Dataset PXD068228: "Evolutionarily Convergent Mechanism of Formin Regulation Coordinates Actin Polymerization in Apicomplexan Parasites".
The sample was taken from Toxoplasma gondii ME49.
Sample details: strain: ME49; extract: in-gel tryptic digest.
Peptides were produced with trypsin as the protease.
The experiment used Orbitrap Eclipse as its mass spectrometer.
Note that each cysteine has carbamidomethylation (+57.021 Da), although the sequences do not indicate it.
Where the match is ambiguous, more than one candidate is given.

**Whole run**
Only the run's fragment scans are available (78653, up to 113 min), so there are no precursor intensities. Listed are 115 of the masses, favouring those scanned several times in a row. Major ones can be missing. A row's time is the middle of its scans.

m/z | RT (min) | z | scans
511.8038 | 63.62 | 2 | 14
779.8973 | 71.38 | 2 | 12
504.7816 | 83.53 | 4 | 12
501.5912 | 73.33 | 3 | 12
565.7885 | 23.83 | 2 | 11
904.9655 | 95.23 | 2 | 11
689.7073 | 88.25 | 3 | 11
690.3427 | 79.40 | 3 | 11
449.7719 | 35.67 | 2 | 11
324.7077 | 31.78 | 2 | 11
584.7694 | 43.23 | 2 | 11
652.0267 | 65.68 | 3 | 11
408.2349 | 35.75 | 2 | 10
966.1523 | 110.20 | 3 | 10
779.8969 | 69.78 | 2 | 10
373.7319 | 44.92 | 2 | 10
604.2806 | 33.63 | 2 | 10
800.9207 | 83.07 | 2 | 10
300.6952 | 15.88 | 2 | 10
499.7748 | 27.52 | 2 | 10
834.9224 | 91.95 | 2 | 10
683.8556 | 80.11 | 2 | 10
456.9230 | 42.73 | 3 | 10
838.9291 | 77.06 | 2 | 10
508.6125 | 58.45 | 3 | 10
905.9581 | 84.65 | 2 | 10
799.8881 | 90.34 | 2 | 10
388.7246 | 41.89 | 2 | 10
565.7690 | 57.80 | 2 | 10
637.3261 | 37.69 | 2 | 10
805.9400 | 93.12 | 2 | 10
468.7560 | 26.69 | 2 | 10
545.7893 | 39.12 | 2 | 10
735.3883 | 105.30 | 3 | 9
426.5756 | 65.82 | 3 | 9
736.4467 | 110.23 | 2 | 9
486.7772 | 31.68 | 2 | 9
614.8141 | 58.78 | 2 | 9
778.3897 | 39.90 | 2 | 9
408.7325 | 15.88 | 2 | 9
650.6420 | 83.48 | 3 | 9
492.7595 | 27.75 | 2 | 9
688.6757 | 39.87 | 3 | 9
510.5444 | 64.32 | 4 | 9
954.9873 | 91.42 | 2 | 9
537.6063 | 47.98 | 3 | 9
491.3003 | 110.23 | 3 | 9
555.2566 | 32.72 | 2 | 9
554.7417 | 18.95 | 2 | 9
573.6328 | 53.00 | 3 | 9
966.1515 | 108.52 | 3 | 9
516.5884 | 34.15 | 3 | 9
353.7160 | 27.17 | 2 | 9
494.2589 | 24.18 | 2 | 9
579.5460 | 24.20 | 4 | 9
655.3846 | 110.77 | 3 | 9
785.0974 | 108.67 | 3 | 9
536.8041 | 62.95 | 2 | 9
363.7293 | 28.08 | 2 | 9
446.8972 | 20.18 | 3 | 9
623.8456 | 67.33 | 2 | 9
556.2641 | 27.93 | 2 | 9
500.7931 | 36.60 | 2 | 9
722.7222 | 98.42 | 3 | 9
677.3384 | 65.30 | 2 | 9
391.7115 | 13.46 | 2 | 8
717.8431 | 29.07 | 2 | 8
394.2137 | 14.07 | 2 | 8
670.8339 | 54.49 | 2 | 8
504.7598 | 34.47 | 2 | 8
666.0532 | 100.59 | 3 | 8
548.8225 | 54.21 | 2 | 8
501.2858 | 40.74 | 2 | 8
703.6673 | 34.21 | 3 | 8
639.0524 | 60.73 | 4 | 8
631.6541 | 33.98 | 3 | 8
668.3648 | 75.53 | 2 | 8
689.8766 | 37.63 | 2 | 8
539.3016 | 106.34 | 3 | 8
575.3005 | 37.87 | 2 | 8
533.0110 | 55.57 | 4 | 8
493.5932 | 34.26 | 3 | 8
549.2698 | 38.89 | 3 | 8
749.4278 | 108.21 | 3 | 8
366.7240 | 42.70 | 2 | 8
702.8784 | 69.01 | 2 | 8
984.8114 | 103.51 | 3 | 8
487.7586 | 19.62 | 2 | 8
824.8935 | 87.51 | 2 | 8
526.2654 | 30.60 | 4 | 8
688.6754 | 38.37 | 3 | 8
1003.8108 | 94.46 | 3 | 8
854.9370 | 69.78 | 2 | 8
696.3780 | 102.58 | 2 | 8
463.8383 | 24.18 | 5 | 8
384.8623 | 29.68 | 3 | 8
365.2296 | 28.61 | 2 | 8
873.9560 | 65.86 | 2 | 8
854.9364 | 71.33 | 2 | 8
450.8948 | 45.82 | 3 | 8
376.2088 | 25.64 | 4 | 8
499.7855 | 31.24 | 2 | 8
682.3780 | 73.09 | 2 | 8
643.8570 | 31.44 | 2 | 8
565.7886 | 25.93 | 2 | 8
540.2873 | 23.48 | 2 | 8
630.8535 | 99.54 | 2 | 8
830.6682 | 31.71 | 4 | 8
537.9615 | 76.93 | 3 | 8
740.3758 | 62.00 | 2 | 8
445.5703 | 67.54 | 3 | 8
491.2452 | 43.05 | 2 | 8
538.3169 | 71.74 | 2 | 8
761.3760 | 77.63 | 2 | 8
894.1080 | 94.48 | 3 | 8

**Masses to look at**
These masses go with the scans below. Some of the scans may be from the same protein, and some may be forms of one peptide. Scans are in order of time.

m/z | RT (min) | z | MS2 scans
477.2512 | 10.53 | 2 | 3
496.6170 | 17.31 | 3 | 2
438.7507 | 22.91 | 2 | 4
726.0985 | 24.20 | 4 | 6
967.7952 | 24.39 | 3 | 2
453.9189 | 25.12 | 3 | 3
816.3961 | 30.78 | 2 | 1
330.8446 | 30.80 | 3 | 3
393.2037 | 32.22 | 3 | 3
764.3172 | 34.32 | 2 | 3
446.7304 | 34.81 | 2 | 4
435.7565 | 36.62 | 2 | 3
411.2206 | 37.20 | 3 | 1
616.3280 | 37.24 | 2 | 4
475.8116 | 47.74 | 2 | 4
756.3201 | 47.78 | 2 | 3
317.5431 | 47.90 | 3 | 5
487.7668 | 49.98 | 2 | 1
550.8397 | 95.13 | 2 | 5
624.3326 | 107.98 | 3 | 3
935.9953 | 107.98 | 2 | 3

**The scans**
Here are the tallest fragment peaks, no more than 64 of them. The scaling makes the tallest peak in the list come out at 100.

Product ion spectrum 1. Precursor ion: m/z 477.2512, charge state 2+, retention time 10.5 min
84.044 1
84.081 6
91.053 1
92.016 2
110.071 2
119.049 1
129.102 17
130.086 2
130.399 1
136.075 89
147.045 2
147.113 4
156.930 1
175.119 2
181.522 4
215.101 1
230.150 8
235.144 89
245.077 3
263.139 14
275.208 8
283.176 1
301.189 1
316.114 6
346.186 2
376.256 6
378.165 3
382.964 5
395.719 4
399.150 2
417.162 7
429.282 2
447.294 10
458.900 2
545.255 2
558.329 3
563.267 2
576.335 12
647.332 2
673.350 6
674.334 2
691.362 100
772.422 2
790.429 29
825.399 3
Leading candidate: YVDEATKK (99%)
From: Ribosomal protein RPS16 (RPS16, A0A125YT03)
Assigned peaks: {"immonium E-H2O": 84.044, "immonium K-NH3": 84.081, "y1-H2O": 129.102, "y1-NH3": 130.086, "immonium Y": 136.075, "y1": 147.113, "VD internal": 215.101, "TK internal": 230.150, "a2": 235.144, "DE internal": 245.077, "b2": 263.139, "y2": 275.208, "ATK-H2O internal": 283.176, "ATK internal": 301.189, "DEA internal": 316.114, "y6²⁺": 346.186, "y3": 376.256, "b3": 378.165, "y7²⁺": 395.719, "DEAT internal": 417.162, "y4-H2O": 429.282, "y4": 447.294, "y5-H2O": 558.329, "y5": 576.335, "y6-H2O": 673.350, "y6-NH3": 674.334, "y6": 691.362, "y7-H2O": 772.422, "y7": 790.429}

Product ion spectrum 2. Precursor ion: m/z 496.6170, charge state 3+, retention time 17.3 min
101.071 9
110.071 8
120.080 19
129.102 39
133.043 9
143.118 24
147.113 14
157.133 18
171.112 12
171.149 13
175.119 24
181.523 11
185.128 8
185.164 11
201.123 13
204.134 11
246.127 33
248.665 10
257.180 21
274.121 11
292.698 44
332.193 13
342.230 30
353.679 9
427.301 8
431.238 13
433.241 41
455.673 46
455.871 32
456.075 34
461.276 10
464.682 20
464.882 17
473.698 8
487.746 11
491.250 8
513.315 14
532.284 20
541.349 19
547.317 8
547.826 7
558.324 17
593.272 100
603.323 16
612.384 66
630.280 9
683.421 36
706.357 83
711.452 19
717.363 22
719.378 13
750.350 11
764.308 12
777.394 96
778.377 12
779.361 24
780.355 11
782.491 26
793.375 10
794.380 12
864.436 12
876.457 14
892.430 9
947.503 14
Leading candidate: KKNAVAVALCTQGK (99%)
From: Ribosomal protein RPS16 (RPS16, A0A125YT03)
Assigned peaks: {"immonium Q": 101.071, "b2²⁺": 129.102, "immonium C(cam)": 133.043, "AV-CO internal": 143.118, "y1": 147.113, "AL-CO internal": 157.133, "AV internal": 171.112, "AL internal": 185.128, "y2": 204.134, "LC-CO internal": 246.127, "LC internal": 274.121, "y3": 332.193, "y6²⁺": 353.679, "y4": 433.241, "b5": 541.349, "y5": 593.272, "b6": 612.384, "y6": 706.357, "b7": 711.452, "y7": 777.394, "b8": 782.491, "y8": 876.457, "y9": 947.503}

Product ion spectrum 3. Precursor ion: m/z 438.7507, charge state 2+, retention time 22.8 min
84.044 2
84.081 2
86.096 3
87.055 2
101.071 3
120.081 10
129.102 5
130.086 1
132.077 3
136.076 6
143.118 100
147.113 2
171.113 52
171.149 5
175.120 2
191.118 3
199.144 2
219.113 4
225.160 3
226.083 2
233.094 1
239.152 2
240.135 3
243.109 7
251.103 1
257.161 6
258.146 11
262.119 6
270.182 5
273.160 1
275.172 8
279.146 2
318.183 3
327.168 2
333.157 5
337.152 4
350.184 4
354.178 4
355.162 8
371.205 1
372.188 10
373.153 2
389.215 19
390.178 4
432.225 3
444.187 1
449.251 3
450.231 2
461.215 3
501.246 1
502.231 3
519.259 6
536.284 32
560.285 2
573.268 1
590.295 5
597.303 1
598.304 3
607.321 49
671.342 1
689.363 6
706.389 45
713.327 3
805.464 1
Leading candidate: AVVAFNQK (99%)
From: Ribosomal protein RPS16 (RPS16, A0A125YT03)
Assigned peaks: {"immonium Q-NH3": 84.044, "immonium K-NH3": 84.081, "immonium N": 87.055, "immonium Q": 101.071, "immonium F": 120.081, "y1-H2O": 129.102, "y1-NH3": 130.086, "a2": 143.118, "y1": 147.113, "b2": 171.113, "VV-CO internal": 171.149, "AF-CO internal": 191.118, "VV internal": 199.144, "AF internal": 219.113, "NQ internal": 243.109, "y2-H2O": 257.161, "y2-NH3": 258.146, "FN internal": 262.119, "b3": 270.182, "y2": 275.172, "VAF internal": 318.183, "AFN internal": 333.157, "y3-H2O": 371.205, "y3-NH3": 372.188, "y3": 389.215, "FNQ internal": 390.178, "VAFN internal": 432.225, "AFNQ internal": 461.215, "y4-NH3": 519.259, "y4": 536.284, "y5-NH3": 590.295, "y5": 607.321, "y6-NH3": 689.363, "y6": 706.389, "y7": 805.464}

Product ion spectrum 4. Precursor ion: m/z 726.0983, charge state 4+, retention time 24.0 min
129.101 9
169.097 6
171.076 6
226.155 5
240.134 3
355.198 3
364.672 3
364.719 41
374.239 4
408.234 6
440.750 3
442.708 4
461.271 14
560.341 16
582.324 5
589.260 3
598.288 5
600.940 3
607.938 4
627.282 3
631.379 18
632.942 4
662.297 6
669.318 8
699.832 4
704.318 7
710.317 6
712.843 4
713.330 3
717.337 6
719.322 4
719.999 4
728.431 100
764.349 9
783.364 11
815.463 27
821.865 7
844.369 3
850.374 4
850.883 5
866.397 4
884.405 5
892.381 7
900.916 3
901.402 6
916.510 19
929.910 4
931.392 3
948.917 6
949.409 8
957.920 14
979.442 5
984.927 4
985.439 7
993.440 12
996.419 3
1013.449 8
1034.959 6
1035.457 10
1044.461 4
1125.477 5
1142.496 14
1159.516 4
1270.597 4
Leading candidate: KPEENANTEEKQEDGTGGATSPAVSNLK (99%)
From: Nuclear factor NF4 (TGME49_205580, A0A125YNJ5)
Assigned peaks: {"y1-H2O": 129.101, "b3-H2O²⁺": 169.097, "b2": 226.155, "b3": 355.198, "y7²⁺": 364.719, "y3": 374.239, "y8²⁺": 408.234, "b8²⁺": 442.708, "y4": 461.271, "y5": 560.341, "PAVSNL internal": 582.324, "b5": 598.288, "b16³⁺": 600.940, "b11-NH3²⁺": 627.282, "y6": 631.379, "b6": 669.318, "b12²⁺": 699.832, "y7": 728.431, "b13²⁺": 764.349, "b7": 783.364, "y8": 815.463, "b14²⁺": 821.865, "b15²⁺": 850.374, "b15²⁺ iso1": 850.883, "b8-H2O": 866.397, "b8": 884.405, "b16-NH3²⁺": 892.381, "y9": 916.510, "b18-H2O²⁺": 948.917, "b18-NH3²⁺": 949.409, "b18²⁺": 957.920, "b19-NH3²⁺": 984.927, "b19²⁺": 993.440, "b9-NH3": 996.419, "b9": 1013.449, "b20-H2O²⁺": 1034.959, "b20-NH3²⁺": 1035.457, "b10-NH3": 1125.477, "b10": 1142.496, "b11": 1270.597}

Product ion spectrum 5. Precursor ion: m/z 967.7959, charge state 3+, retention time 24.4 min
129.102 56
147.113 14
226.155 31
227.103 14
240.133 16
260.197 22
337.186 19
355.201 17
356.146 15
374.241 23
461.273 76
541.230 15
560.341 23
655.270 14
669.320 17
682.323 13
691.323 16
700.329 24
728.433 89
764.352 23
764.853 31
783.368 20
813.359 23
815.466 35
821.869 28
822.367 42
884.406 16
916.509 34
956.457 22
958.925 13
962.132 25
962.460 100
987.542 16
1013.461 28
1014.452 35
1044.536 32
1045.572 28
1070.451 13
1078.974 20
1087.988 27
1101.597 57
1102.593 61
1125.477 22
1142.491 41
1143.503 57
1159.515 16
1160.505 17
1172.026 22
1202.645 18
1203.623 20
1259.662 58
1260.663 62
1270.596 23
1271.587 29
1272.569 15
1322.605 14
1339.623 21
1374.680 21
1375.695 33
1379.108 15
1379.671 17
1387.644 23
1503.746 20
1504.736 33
The same neutral mass as scan 4, at another charge and at about the same time. Recurring here: scan 4's b13²⁺, b14²⁺, y3, y4, y5, y7, y8 and y9.
Leading candidate: KPEENANTEEKQEDGTGGATSPAVSNLK (99%)
From: Nuclear factor NF4 (TGME49_205580, A0A125YNJ5)
Assigned peaks: {"y1-H2O": 129.102, "y1": 147.113, "b2": 226.155, "PE internal": 227.103, "y2": 260.197, "b3-H2O": 337.186, "b3": 355.201, "PEE internal": 356.146, "y3": 374.241, "y4": 461.273, "PEENA internal": 541.230, "y5": 560.341, "PEENAN internal": 655.270, "b6": 669.320, "b12-NH3²⁺": 691.323, "y7": 728.433, "b13²⁺": 764.352, "b13²⁺ iso1": 764.853, "b7": 783.368, "b14-NH3²⁺": 813.359, "y8": 815.466, "b14²⁺": 821.869, "b14²⁺ iso1": 822.367, "b8": 884.406, "y9": 916.509, "precursor-NH3³⁺": 962.132, "y10": 987.542, "b9": 1013.461, "b21-NH3²⁺": 1078.974, "y12": 1101.597, "y12 iso1": 1102.593, "b10-NH3": 1125.477, "b10": 1142.491, "b10 iso1": 1143.503, "y13": 1202.645, "y14": 1259.662, "y14 iso1": 1260.663, "b11": 1270.596, "y15": 1374.680, "y15 iso1": 1375.695, "y16": 1503.746}

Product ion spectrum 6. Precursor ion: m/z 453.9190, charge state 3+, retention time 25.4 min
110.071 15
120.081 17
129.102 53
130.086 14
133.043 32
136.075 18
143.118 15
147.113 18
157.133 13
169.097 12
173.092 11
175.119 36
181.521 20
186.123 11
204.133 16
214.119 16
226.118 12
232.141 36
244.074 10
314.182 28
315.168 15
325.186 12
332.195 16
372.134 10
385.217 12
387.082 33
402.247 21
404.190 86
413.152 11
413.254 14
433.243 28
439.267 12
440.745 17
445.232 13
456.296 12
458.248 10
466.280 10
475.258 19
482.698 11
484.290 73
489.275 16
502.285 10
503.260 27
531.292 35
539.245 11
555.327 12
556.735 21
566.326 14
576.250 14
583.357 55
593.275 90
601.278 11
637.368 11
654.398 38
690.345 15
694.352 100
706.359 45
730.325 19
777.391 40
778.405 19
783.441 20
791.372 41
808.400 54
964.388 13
Compared with scan 2, the neutral mass is about 128.09 Da lighter. Shared peaks include scan 2's y1, y2, y3, y4, y5, y6 and y7. Shifted by that mass: that scan's b5 to 413.254 (b4 here), b6 to 484.290 (b5 here), b7 to 583.357 (b6 here), b8 to 654.398 (b7 here).
Leading candidate: KNAVAVALCTQGK (99%)
From: Ribosomal protein RPS16 (RPS16, A0A125YT03)
Assigned peaks: {"y1-H2O": 129.102, "y1-NH3": 130.086, "immonium C(cam)": 133.043, "y1": 147.113, "y2-H2O": 186.123, "y2": 204.133, "b2-NH3": 226.118, "b3": 314.182, "y3-NH3": 315.168, "y3": 332.195, "b4": 413.254, "y4": 433.243, "a5": 456.296, "b5-H2O": 466.280, "b5": 484.290, "b6-NH3": 566.326, "y5-NH3": 576.250, "b6": 583.357, "y5": 593.275, "b7-NH3": 637.368, "b7": 654.398, "y6": 706.359, "y7": 777.391}
Further peaks fit a co-eluting peptide: VNYENLR, charge 2, m/z 454.24; its peaks: y1 175.119, b2 214.119, y3 402.247, y4 531.292, y5 694.352, y6 808.400

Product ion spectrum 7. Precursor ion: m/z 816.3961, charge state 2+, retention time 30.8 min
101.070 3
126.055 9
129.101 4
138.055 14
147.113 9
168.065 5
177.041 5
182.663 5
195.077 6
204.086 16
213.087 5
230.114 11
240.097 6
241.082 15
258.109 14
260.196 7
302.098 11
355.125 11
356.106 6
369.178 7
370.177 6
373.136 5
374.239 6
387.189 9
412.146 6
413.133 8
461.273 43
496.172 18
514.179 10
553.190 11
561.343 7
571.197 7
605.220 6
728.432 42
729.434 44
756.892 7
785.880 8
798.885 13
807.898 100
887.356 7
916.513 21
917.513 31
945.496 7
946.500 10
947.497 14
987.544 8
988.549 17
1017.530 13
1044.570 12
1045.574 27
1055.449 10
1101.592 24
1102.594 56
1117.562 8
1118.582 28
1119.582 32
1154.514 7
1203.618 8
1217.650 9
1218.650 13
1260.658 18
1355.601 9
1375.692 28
Against scan 4, the neutral mass is about 1269.59 Da lighter. Recurring here: that scan's y3, y4, y7 and y9.
Leading candidate: QEDGTGGATSPAVSNLK (99%)
From: Nuclear factor NF4 (TGME49_205580, A0A125YNJ5)
Assigned peaks: {"a1": 101.070, "y1-H2O": 129.101, "y1": 147.113, "a2": 230.114, "b2-H2O": 240.097, "b2-NH3": 241.082, "b2": 258.109, "y2": 260.196, "EDG internal": 302.098, "b3-H2O": 355.125, "b3-NH3": 356.106, "b3": 373.136, "y3": 374.239, "b4-H2O": 412.146, "b4-NH3": 413.133, "y4": 461.273, "b5-NH3": 514.179, "b6-NH3": 571.197, "y7": 728.432, "y9": 916.513, "y10": 987.544, "y11": 1044.570, "y12": 1101.592}

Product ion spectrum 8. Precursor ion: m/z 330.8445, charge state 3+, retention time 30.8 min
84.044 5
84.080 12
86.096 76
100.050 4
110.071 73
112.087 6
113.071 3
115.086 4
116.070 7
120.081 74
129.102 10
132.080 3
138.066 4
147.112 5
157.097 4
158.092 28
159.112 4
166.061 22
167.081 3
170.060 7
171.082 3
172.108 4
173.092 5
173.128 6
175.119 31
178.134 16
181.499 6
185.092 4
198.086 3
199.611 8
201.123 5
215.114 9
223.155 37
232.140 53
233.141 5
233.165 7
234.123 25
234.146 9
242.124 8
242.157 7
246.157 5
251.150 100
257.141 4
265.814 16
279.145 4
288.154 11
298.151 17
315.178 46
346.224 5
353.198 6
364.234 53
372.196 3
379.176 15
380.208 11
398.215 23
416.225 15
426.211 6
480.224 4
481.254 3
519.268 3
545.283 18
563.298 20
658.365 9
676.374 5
Leading candidate: LHLFTM(ox)GR (99%)
From: Nuclear factor NF4 (TGME49_205580, A0A125YNJ5)
Assigned peaks: {"immonium L/I": 86.096, "immonium H": 110.071, "immonium R-NH3": 112.087, "immonium F": 120.081, "y1-NH3": 158.092, "y1": 175.119, "y2-NH3": 215.114, "a2": 223.155, "y2": 232.140, "b2-H2O": 233.141, "b2": 251.150, "y3-CH4SO": 315.178, "b3-H2O": 346.224, "b3": 364.234, "y3": 379.176, "HLF internal": 398.215, "y4-CH4SO": 416.225, "y4": 480.224, "y6-CH4SO": 676.374}

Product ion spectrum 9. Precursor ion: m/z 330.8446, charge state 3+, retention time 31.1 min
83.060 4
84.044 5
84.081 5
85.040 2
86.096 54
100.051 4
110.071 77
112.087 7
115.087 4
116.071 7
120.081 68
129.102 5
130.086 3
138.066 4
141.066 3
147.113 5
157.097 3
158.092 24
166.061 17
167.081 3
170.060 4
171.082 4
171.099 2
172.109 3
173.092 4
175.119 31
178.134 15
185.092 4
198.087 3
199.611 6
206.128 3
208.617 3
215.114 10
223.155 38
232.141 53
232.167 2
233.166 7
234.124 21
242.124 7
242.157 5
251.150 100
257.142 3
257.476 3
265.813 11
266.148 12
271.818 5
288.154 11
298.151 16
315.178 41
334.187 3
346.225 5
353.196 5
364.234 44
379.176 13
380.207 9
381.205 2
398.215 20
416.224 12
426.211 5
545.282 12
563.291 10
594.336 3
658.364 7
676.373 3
Same precursor as scan 8 and at about the same time. Shared peaks include that scan's b2, b3, y1, y2 and y3.
Leading candidate: LHLFTM(ox)GR (99%)
From: Nuclear factor NF4 (TGME49_205580, A0A125YNJ5)
Assigned peaks: {"immonium L/I": 86.096, "immonium H": 110.071, "immonium R-NH3": 112.087, "immonium F": 120.081, "y1-NH3": 158.092, "y1": 175.119, "y2-NH3": 215.114, "a2": 223.155, "y2": 232.141, "b2": 251.150, "y3-CH4SO": 315.178, "b3-H2O": 346.225, "b3": 364.234, "y3": 379.176, "y4-CH4SO": 416.224, "y5-CH4SO": 563.291, "b5-H2O": 594.336, "y6-CH4SO": 676.373}

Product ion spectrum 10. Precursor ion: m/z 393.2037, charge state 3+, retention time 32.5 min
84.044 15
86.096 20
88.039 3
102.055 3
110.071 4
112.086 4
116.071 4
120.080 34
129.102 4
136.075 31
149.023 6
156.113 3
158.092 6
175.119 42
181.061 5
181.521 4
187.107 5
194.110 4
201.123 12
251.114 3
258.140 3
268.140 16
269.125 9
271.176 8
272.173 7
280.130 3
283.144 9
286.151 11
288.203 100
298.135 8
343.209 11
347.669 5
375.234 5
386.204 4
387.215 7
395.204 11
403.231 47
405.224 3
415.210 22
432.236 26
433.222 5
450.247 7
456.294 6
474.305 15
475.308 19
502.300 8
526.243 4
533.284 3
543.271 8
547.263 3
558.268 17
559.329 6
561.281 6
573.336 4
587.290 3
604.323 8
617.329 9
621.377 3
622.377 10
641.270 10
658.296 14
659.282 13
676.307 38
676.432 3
Leading candidate: ERFQDVDIR (99%)
From: Ribosomal protein RPS16 (RPS16, A0A125YT03)
Assigned peaks: {"immonium E-H2O": 84.044, "immonium L/I": 86.096, "immonium D": 88.039, "a1": 102.055, "immonium R-NH3": 112.086, "immonium F": 120.080, "y1-NH3": 158.092, "y1": 175.119, "b2-H2O": 268.140, "b2-NH3": 269.125, "y2-NH3": 271.176, "b2": 286.151, "y2": 288.203, "y3-NH3": 386.204, "y3": 403.231, "a3": 405.224, "b3-H2O": 415.210, "RFQ internal": 432.236, "b3": 433.222, "y4": 502.300, "a4": 533.284, "b4-H2O": 543.271, "RFQD internal": 547.263, "b4": 561.281, "y5": 617.329, "b5-H2O": 658.296, "b5-NH3": 659.282, "b5": 676.307}

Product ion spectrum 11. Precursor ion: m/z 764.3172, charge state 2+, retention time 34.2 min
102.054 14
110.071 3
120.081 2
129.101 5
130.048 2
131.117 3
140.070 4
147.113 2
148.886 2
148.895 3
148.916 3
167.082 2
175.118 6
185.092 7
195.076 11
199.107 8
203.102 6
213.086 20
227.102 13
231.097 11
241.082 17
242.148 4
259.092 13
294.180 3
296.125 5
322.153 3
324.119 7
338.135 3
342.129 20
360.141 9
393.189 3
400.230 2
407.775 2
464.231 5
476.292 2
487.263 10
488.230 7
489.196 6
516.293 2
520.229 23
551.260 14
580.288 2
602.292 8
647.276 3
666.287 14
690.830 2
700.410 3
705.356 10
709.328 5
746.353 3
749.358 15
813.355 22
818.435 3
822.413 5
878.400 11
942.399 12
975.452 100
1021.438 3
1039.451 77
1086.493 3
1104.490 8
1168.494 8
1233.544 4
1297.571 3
Leading candidate: ETEEPEFDSAAM(ox)R (99%)
From: Nuclear factor NF4 (TGME49_205580, A0A125YNJ5)
Assigned peaks: {"a1": 102.054, "immonium F": 120.081, "y1": 175.118, "EP-CO internal": 199.107, "a2": 203.102, "b2-H2O": 213.086, "EP internal": 227.102, "b2": 231.097, "EE-H2O internal": 241.082, "EE internal": 259.092, "y2": 322.153, "b3-H2O": 342.129, "b3": 360.141, "y3": 393.189, "y4-CH4SO": 400.230, "y4": 464.231, "y5-CH4SO": 487.263, "y9-CH4SO²⁺": 488.230, "PEFD internal": 489.196, "y9²⁺": 520.229, "y5": 551.260, "y6-CH4SO": 602.292, "y6": 666.287, "y7-CH4SO": 749.358, "y7": 813.355, "y8-CH4SO": 878.400, "y8": 942.399, "y9-CH4SO": 975.452, "y9-H2O": 1021.438, "y9": 1039.451, "y10-CH4SO": 1104.490, "y10": 1168.494, "y11-CH4SO": 1233.544}
Further peaks fit a co-eluting peptide: LQSNEHLPADQFK, charge 2, m/z 763.88; its peaks: y1 147.113, b2 242.148, y2 294.180, y6 705.356, b6 709.328, y7 818.435, b7 822.413

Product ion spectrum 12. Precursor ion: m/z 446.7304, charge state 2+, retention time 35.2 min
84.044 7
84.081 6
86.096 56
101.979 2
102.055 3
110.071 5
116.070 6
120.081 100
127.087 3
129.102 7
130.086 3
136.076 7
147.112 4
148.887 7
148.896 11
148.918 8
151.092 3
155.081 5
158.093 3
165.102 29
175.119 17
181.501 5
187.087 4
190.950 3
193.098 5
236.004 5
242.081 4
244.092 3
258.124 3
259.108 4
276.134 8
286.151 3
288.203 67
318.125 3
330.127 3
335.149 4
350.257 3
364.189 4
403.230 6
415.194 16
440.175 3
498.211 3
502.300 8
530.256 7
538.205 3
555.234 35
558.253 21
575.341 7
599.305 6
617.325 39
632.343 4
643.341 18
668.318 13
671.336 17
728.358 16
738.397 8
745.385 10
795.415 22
Compared with scan 10, this peptide measures about 285.14 Da lighter. The peaks in common include that scan's y1, y2, y3, y4 and y5. Moved by the same mass: that scan's b4 to 276.134 (b2 here).
Leading candidate: FQDVDIR (99%)
From: Ribosomal protein RPS16 (RPS16, A0A125YT03)
Assigned peaks: {"immonium Q-NH3": 84.044, "immonium L/I": 86.096, "immonium F": 120.081, "y1-NH3": 158.093, "y1": 175.119, "QD internal": 244.092, "b2-H2O": 258.124, "b2-NH3": 259.108, "b2": 276.134, "y2": 288.203, "DVD internal": 330.127, "y6-H2O²⁺": 364.189, "y3": 403.230, "y4": 502.300, "y5": 617.325, "y6-NH3": 728.358, "y6": 745.385}

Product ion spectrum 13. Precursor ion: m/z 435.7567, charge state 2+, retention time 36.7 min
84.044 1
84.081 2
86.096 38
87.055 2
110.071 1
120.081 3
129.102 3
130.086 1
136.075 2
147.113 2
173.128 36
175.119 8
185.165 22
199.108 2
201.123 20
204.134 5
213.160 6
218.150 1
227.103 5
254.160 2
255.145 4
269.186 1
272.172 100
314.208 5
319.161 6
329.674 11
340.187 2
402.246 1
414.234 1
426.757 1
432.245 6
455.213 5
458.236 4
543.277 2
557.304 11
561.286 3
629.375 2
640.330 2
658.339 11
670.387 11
Leading candidate: SLIVADPR (99%)
From: Ribosomal protein RPS16 (RPS16, A0A125YT03)
Assigned peaks: {"immonium L/I": 86.096, "a2": 173.128, "y1": 175.119, "IV-CO internal": 185.165, "b2": 201.123, "IV internal": 213.160, "y2-H2O": 254.160, "y2-NH3": 255.145, "y2": 272.172, "b3": 314.208, "y4": 458.236, "y5": 557.304, "y6": 670.387}

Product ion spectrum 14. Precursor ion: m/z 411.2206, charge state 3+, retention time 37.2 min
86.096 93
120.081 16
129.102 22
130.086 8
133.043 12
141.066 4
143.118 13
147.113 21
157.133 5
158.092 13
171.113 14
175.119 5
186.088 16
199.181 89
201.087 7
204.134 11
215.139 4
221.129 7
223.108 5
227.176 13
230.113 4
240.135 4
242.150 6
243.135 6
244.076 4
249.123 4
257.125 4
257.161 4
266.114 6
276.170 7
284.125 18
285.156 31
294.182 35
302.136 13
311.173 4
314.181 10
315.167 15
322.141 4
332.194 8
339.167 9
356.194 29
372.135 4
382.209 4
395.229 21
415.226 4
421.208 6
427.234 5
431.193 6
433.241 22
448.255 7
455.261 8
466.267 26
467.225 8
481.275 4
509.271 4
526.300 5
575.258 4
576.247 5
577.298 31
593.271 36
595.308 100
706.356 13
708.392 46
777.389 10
Against scan 6, this peptide measures about 128.10 Da lighter. Shared peaks include that scan's y1, y2, y3, y4, y5, y6 and y7. Moved by the same mass: that scan's b3 to 186.088 (b2 here), b4 to 285.156 (b3 here), b5 to 356.194 (b4 here), b6 to 455.261 (b5 here), b7 to 526.300 (b6 here).
Leading candidate: NAVAVALCTQGK (99%)
From: Ribosomal protein RPS16 (RPS16, A0A125YT03)
Assigned peaks: {"immonium L/I": 86.096, "y1-H2O": 129.102, "y1-NH3": 130.086, "immonium C(cam)": 133.043, "y1": 147.113, "a2": 158.092, "b2": 186.088, "y2": 204.134, "AVA internal": 242.150, "a3": 257.161, "b3": 285.156, "y3-H2O": 314.181, "y3-NH3": 315.167, "y3": 332.194, "b4-NH3": 339.167, "b4": 356.194, "y4-H2O": 415.226, "y4": 433.241, "b5": 455.261, "b6-NH3": 509.271, "b6": 526.300, "y5-H2O": 575.258, "y5-NH3": 576.247, "y5": 593.271, "y6": 706.356, "y7": 777.389}
Further peaks fit a co-eluting peptide: LIEATFK, charge 2, m/z 411.24; its peaks: b2 227.176, y2 294.182, y3 395.229, y4 466.267, y5 595.308, y6 708.392

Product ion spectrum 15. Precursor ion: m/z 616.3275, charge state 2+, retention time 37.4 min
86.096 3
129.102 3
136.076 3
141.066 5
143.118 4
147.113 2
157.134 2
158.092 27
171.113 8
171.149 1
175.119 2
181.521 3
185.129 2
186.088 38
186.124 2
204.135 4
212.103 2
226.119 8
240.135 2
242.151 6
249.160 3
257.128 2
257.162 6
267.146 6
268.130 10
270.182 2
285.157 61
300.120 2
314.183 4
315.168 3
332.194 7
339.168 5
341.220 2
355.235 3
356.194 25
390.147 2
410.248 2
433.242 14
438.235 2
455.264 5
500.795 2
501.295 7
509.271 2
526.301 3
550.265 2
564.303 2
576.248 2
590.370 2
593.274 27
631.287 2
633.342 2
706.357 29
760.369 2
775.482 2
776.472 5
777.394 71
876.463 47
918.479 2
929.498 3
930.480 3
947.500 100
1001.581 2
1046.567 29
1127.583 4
The same neutral mass as scan 14, in a different charge state and at about the same time. The peaks in common include scan 14's b6, y1, y2, y3, y4, y5, y6 and y7.
Leading candidate: NAVAVALCTQGK (99%)
From: Ribosomal protein RPS16 (RPS16, A0A125YT03)
Assigned peaks: {"immonium L/I": 86.096, "y1-H2O": 129.102, "AV-CO internal": 143.118, "y1": 147.113, "AL-CO internal": 157.134, "a2": 158.092, "AV internal": 171.113, "AL internal": 185.129, "b2": 186.088, "y2-H2O": 186.124, "y2": 204.135, "AVA internal": 242.151, "a3": 257.162, "b3-H2O": 267.146, "b3-NH3": 268.130, "VAV internal": 270.182, "b3": 285.157, "y3-H2O": 314.183, "y3-NH3": 315.168, "y3": 332.194, "b4-NH3": 339.168, "AVAV internal": 341.220, "AVAL internal": 355.235, "b4": 356.194, "CTQ internal": 390.147, "y4": 433.242, "b5-NH3": 438.235, "b5": 455.264, "b6-NH3": 509.271, "b6": 526.301, "y5-NH3": 576.248, "y5": 593.274, "y6": 706.357, "y7-NH3": 760.369, "y7": 777.394, "y8": 876.463, "y9-H2O": 929.498, "y9-NH3": 930.480, "y9": 947.500, "y10": 1046.567}

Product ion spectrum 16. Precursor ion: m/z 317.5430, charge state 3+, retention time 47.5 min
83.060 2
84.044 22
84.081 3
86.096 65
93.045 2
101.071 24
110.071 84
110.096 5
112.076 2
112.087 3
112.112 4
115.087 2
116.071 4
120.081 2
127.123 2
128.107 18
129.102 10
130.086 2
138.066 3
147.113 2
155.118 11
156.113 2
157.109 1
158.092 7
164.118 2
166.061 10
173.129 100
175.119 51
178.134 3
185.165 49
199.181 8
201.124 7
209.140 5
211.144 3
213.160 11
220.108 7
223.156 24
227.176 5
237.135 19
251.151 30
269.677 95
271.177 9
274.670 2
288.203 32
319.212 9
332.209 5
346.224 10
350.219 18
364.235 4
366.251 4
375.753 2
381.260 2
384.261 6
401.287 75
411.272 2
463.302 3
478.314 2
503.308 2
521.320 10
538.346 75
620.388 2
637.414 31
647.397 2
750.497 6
Leading candidate: TVLVHLLR (99%)
From: Nuclear factor NF4 (TGME49_205580, A0A125YNJ5)
Assigned peaks: {"immonium L/I": 86.096, "immonium H": 110.071, "immonium R-NH3": 112.087, "y1-H2O": 157.109, "y1-NH3": 158.092, "a2": 173.129, "y1": 175.119, "VL-CO internal": 185.165, "LL-CO internal": 199.181, "b2": 201.124, "VH-CO internal": 209.140, "VL internal": 213.160, "HL-CO internal": 223.156, "LL internal": 227.176, "VH internal": 237.135, "HL internal": 251.151, "y4²⁺": 269.677, "y2-NH3": 271.177, "y2": 288.203, "y5²⁺": 319.212, "LVH internal": 350.219, "HLL internal": 364.235, "y6²⁺": 375.753, "y3-NH3": 384.261, "y3": 401.287, "LVHL internal": 463.302, "y4-NH3": 521.320, "y4": 538.346, "y5-NH3": 620.388, "y5": 637.414, "y6": 750.497}

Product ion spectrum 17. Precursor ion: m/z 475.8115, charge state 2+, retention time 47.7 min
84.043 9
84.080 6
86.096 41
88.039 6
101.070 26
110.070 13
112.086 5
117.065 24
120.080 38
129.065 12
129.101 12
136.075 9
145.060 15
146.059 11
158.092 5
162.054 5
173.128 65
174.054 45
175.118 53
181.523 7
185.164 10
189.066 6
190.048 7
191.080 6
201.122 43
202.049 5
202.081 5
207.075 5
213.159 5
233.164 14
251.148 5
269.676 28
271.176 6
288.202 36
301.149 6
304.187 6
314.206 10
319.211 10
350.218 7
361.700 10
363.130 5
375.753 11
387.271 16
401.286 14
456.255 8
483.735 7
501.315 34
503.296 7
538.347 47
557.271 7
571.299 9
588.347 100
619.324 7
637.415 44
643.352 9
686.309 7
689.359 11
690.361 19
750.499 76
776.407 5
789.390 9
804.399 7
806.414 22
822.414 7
Same neutral mass as scan 16, at another charge and at about the same time. The peaks in common include that scan's y2, y3, y4, y4²⁺, y5, y5²⁺, y6 and y6²⁺.
Leading candidate: TVLVHLLR (99%)
From: Nuclear factor NF4 (TGME49_205580, A0A125YNJ5)
Assigned peaks: {"immonium L/I": 86.096, "immonium H": 110.070, "immonium R-NH3": 112.086, "y1-NH3": 158.092, "a2": 173.128, "y1": 175.118, "VL-CO internal": 185.164, "b2": 201.122, "VL internal": 213.159, "HL internal": 251.148, "y4²⁺": 269.676, "y2-NH3": 271.176, "y2": 288.202, "b3": 314.206, "y5²⁺": 319.211, "LVH internal": 350.218, "y6²⁺": 375.753, "y3": 401.286, "y4": 538.347, "y5": 637.415, "y6": 750.499}

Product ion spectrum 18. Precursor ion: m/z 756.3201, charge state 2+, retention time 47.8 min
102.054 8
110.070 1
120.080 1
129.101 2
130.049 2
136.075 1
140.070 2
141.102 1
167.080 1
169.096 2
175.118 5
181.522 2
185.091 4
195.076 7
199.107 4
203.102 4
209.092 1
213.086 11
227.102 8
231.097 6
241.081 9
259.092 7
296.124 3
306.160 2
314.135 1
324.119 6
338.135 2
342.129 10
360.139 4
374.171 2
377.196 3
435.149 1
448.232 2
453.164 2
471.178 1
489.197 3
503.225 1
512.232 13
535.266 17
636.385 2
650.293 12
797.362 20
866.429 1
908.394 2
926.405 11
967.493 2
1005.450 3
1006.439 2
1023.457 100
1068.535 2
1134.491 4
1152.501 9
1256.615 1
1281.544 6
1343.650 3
Relative to scan 11, this peptide measures about 15.99 Da lighter. Recurring here: that scan's b2, b3 and y1. Shifted by that mass: that scan's y2 to 306.160, y3 to 377.196, y4 to 448.232, y5 to 535.266, y6 to 650.293.
Leading candidate: ETEEPEFDSAAMR (99%)
From: Nuclear factor NF4 (TGME49_205580, A0A125YNJ5)
Assigned peaks: {"a1": 102.054, "immonium F": 120.080, "y1": 175.118, "EP-CO internal": 199.107, "a2": 203.102, "EP-H2O internal": 209.092, "b2-H2O": 213.086, "EP internal": 227.102, "b2": 231.097, "EE-H2O internal": 241.081, "EE internal": 259.092, "y2": 306.160, "b3-H2O": 342.129, "b3": 360.139, "PEF internal": 374.171, "y3": 377.196, "y4": 448.232, "b4-H2O": 471.178, "PEFD internal": 489.197, "y9-H2O²⁺": 503.225, "y9²⁺": 512.232, "y5": 535.266, "y6": 650.293, "y7": 797.362, "y8-H2O": 908.394, "y8": 926.405, "y9-H2O": 1005.450, "y9-NH3": 1006.439, "y9": 1023.457, "y10-H2O": 1134.491, "y10": 1152.501, "y11": 1281.544}

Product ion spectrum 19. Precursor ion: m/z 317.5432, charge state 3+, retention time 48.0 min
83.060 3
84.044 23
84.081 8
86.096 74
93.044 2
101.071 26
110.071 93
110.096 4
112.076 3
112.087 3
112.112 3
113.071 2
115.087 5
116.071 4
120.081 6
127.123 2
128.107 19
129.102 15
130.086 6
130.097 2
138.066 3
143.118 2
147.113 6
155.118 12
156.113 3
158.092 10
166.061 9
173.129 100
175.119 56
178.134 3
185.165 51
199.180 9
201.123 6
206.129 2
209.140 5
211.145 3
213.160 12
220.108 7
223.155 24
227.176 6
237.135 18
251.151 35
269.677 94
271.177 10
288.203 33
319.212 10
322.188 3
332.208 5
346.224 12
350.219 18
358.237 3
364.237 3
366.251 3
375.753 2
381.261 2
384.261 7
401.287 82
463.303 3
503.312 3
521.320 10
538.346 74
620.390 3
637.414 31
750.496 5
The same precursor as scan 16. Recurring here: that scan's y2, y3, y4, y4²⁺, y5, y5²⁺, y6 and y6²⁺.
Leading candidate: TVLVHLLR (99%)
From: Nuclear factor NF4 (TGME49_205580, A0A125YNJ5)
Assigned peaks: {"immonium L/I": 86.096, "immonium H": 110.071, "immonium R-NH3": 112.087, "y1-NH3": 158.092, "a2": 173.129, "y1": 175.119, "VL-CO internal": 185.165, "LL-CO internal": 199.180, "b2": 201.123, "VH-CO internal": 209.140, "VL internal": 213.160, "HL-CO internal": 223.155, "LL internal": 227.176, "VH internal": 237.135, "HL internal": 251.151, "y4²⁺": 269.677, "y2-NH3": 271.177, "y2": 288.203, "y5²⁺": 319.212, "LVH internal": 350.219, "HLL internal": 364.237, "y6²⁺": 375.753, "y3-NH3": 384.261, "y3": 401.287, "LVHL internal": 463.303, "y4-NH3": 521.320, "y4": 538.346, "y5-NH3": 620.390, "y5": 637.414, "y6": 750.496}

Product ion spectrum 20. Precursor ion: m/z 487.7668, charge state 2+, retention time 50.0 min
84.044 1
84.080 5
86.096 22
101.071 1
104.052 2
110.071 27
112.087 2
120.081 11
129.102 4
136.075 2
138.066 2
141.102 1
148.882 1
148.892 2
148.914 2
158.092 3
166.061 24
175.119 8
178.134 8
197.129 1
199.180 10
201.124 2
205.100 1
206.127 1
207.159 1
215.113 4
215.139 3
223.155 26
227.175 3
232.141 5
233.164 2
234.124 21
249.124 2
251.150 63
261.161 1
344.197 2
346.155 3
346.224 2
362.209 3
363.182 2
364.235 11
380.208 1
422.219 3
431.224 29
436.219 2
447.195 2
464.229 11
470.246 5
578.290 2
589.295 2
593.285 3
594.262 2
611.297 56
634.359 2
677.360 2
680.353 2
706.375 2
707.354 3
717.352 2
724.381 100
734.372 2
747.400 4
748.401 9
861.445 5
Relative to scan 8, the neutral mass is about 15.99 Da lighter. Recurring here: that scan's b2, b3, y1 and y2. Moved by the same mass: that scan's y3 to 363.182, y4 to 464.229.
Leading candidate: LHLFTMGR (99%)
From: Nuclear factor NF4 (TGME49_205580, A0A125YNJ5)
Assigned peaks: {"immonium L/I": 86.096, "immonium M": 104.052, "immonium H": 110.071, "immonium R-NH3": 112.087, "immonium F": 120.081, "y1-NH3": 158.092, "y1": 175.119, "y2-NH3": 215.113, "a2": 223.155, "y2": 232.141, "LF-CO internal": 233.164, "FT internal": 249.124, "b2": 251.150, "LF internal": 261.161, "LFT-H2O internal": 344.197, "y3-NH3": 346.155, "b3-H2O": 346.224, "LFT internal": 362.209, "y3": 363.182, "b3": 364.235, "y7-H2O²⁺": 422.219, "y7²⁺": 431.224, "y4": 464.229, "y5-H2O": 593.285, "y5": 611.297, "y6-H2O": 706.375, "y6-NH3": 707.354, "y6": 724.381, "y7": 861.445}

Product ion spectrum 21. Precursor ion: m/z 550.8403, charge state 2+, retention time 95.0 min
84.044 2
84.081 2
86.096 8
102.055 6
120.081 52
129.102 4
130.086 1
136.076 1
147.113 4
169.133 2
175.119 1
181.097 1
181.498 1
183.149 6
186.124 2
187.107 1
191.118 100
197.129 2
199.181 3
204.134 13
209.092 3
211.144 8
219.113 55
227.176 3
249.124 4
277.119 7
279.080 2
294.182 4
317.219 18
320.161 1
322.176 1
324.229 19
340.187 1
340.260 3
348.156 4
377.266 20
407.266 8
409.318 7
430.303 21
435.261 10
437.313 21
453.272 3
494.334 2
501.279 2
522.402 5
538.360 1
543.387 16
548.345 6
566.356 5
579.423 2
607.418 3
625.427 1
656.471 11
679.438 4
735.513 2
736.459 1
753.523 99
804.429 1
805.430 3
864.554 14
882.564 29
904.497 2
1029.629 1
Leading candidate: AFEPLLLLGK (99%)
From: Ribosomal protein RPS16 (RPS16, A0A125YT03)
Assigned peaks: {"immonium E-H2O": 84.044, "immonium K-NH3": 84.081, "immonium L/I": 86.096, "immonium E": 102.055, "immonium F": 120.081, "y1-H2O": 129.102, "y1-NH3": 130.086, "y1": 147.113, "PL-CO internal": 183.149, "y2-H2O": 186.124, "y2-NH3": 187.107, "a2": 191.118, "LL-CO internal": 199.181, "y2": 204.134, "PL internal": 211.144, "b2": 219.113, "LL internal": 227.176, "FE-CO internal": 249.124, "FE internal": 277.119, "y3": 317.219, "a3": 320.161, "EPL-H2O internal": 322.176, "PLL internal": 324.229, "EPL internal": 340.187, "LLL internal": 340.260, "b3": 348.156, "y7²⁺": 377.266, "y4": 430.303, "PLLL internal": 437.313, "EPLL internal": 453.272, "y5": 543.387, "PLLLLG internal": 607.418, "y6": 656.471, "y7": 753.523, "y8-H2O": 864.554, "y8": 882.564, "y9": 1029.629}

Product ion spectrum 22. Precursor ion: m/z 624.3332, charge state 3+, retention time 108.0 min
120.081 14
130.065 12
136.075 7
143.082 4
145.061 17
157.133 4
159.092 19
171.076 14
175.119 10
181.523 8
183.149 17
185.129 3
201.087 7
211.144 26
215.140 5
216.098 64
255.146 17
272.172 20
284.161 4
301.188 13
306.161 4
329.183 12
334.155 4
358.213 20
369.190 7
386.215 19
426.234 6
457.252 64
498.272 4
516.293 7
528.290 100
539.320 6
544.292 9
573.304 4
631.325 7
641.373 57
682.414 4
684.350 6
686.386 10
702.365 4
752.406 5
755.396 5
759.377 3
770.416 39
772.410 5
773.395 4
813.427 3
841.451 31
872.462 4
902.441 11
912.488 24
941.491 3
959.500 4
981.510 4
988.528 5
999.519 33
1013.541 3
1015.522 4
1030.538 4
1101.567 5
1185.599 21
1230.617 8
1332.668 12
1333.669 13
Leading candidate: SGALPLFWSAAELAANPR (99%)
From: Nuclear factor NF4 (TGME49_205580, A0A125YNJ5)
Assigned peaks: {"immonium F": 120.081, "AA internal": 143.082, "b2": 145.061, "AL-CO internal": 157.133, "immonium W": 159.092, "y1": 175.119, "LP-CO internal": 183.149, "AL internal": 185.129, "AE internal": 201.087, "LP internal": 211.144, "b3": 216.098, "y2-NH3": 255.146, "y2": 272.172, "a4": 301.188, "FW-CO internal": 306.161, "b4": 329.183, "FW internal": 334.155, "PLF internal": 358.213, "y3-NH3": 369.190, "y3": 386.215, "b5": 426.234, "y4": 457.252, "y5": 528.290, "b6": 539.320, "PLFW internal": 544.292, "PLFWS internal": 631.325, "y6": 641.373, "b7": 686.386, "PLFWSA internal": 702.365, "y7-H2O": 752.406, "y7": 770.416, "y8": 841.451, "b8": 872.462, "y9": 912.488, "b9-H2O": 941.491, "b9": 959.500, "y10-H2O": 981.510, "y10": 999.519, "b10": 1030.538, "b11": 1101.567, "y11": 1185.599, "b12": 1230.617, "y12": 1332.668, "y12 iso1": 1333.669}

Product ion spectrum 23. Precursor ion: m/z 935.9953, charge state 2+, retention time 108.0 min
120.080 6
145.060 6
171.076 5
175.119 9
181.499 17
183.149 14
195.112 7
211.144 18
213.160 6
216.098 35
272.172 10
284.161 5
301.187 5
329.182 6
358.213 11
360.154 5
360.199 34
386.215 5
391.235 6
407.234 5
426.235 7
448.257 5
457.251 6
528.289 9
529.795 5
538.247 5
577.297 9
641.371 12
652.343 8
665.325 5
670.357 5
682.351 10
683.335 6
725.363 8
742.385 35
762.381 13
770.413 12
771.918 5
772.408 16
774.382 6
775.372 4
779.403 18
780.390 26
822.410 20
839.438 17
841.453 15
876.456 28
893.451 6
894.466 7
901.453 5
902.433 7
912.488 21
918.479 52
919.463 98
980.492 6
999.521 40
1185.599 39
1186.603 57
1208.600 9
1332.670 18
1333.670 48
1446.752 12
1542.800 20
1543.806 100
Same neutral mass as scan 22, at another charge and at about the same time. The peaks in common include that scan's y5, y6, y7, y8, y9, y10, y11 and y12.
Leading candidate: SGALPLFWSAAELAANPR (99%)
From: Nuclear factor NF4 (TGME49_205580, A0A125YNJ5)
Assigned peaks: {"immonium F": 120.080, "b2": 145.060, "y1": 175.119, "b3": 216.098, "y2": 272.172, "a4": 301.187, "b4": 329.182, "PLF internal": 358.213, "y3": 386.215, "b5": 426.235, "y4": 457.251, "y5": 528.289, "y6": 641.371, "y7": 770.413, "y8": 841.453, "y9": 912.488, "y10": 999.521, "y11": 1185.599, "y11 iso1": 1186.603, "y12": 1332.670, "y14": 1542.800}

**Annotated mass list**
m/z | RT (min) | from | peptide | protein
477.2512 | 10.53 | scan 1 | YVDEATKK | RPS16
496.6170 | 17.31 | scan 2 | KKNAVAVALCTQGK | RPS16
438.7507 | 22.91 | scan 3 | AVVAFNQK | RPS16
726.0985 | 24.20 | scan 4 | KPEENANTEEKQEDGTGGATSPAVSNLK | Nuclear factor NF4 (A0A125YNJ5)
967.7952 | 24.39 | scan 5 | KPEENANTEEKQEDGTGGATSPAVSNLK | Nuclear factor NF4 (A0A125YNJ5)
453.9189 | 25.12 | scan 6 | KNAVAVALCTQGK | RPS16
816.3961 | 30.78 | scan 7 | QEDGTGGATSPAVSNLK | Nuclear factor NF4 (A0A125YNJ5)
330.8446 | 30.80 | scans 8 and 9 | LHLFTM(ox)GR | Nuclear factor NF4 (A0A125YNJ5)
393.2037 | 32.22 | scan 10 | ERFQDVDIR | RPS16
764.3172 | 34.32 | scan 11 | ETEEPEFDSAAM(ox)R | Nuclear factor NF4 (A0A125YNJ5)
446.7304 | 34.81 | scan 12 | FQDVDIR | RPS16
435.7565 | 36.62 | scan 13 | SLIVADPR | RPS16
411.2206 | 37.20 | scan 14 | NAVAVALCTQGK | RPS16
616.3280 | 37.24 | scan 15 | NAVAVALCTQGK | RPS16
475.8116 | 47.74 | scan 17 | TVLVHLLR | Nuclear factor NF4 (A0A125YNJ5)
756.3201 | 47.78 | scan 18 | ETEEPEFDSAAMR | Nuclear factor NF4 (A0A125YNJ5)
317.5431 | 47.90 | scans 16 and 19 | TVLVHLLR | Nuclear factor NF4 (A0A125YNJ5)
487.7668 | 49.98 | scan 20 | LHLFTMGR | Nuclear factor NF4 (A0A125YNJ5)
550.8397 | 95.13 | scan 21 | AFEPLLLLGK | RPS16
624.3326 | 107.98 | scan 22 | SGALPLFWSAAELAANPR | Nuclear factor NF4 (A0A125YNJ5)
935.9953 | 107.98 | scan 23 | SGALPLFWSAAELAANPR | Nuclear factor NF4 (A0A125YNJ5)

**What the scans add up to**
- Scans 1, 2, 3, 6, 10, 12, 13, 14, 15 and 21: 9 peptides of Ribosomal protein RPS16 (RPS16, A0A125YT03). These scans cover residues 81-94, 116-134, 156-171 and 183-190 of its 211 residues.
- Scans 4, 5, 7, 8, 9, 11, 16, 17, 18, 19, 20, 22 and 23: 6 peptides of Nuclear factor NF4 (TGME49_205580, A0A125YNJ5). These scans cover residues 6-23, 45-72, 104-124 and 188-195 of its 497 residues.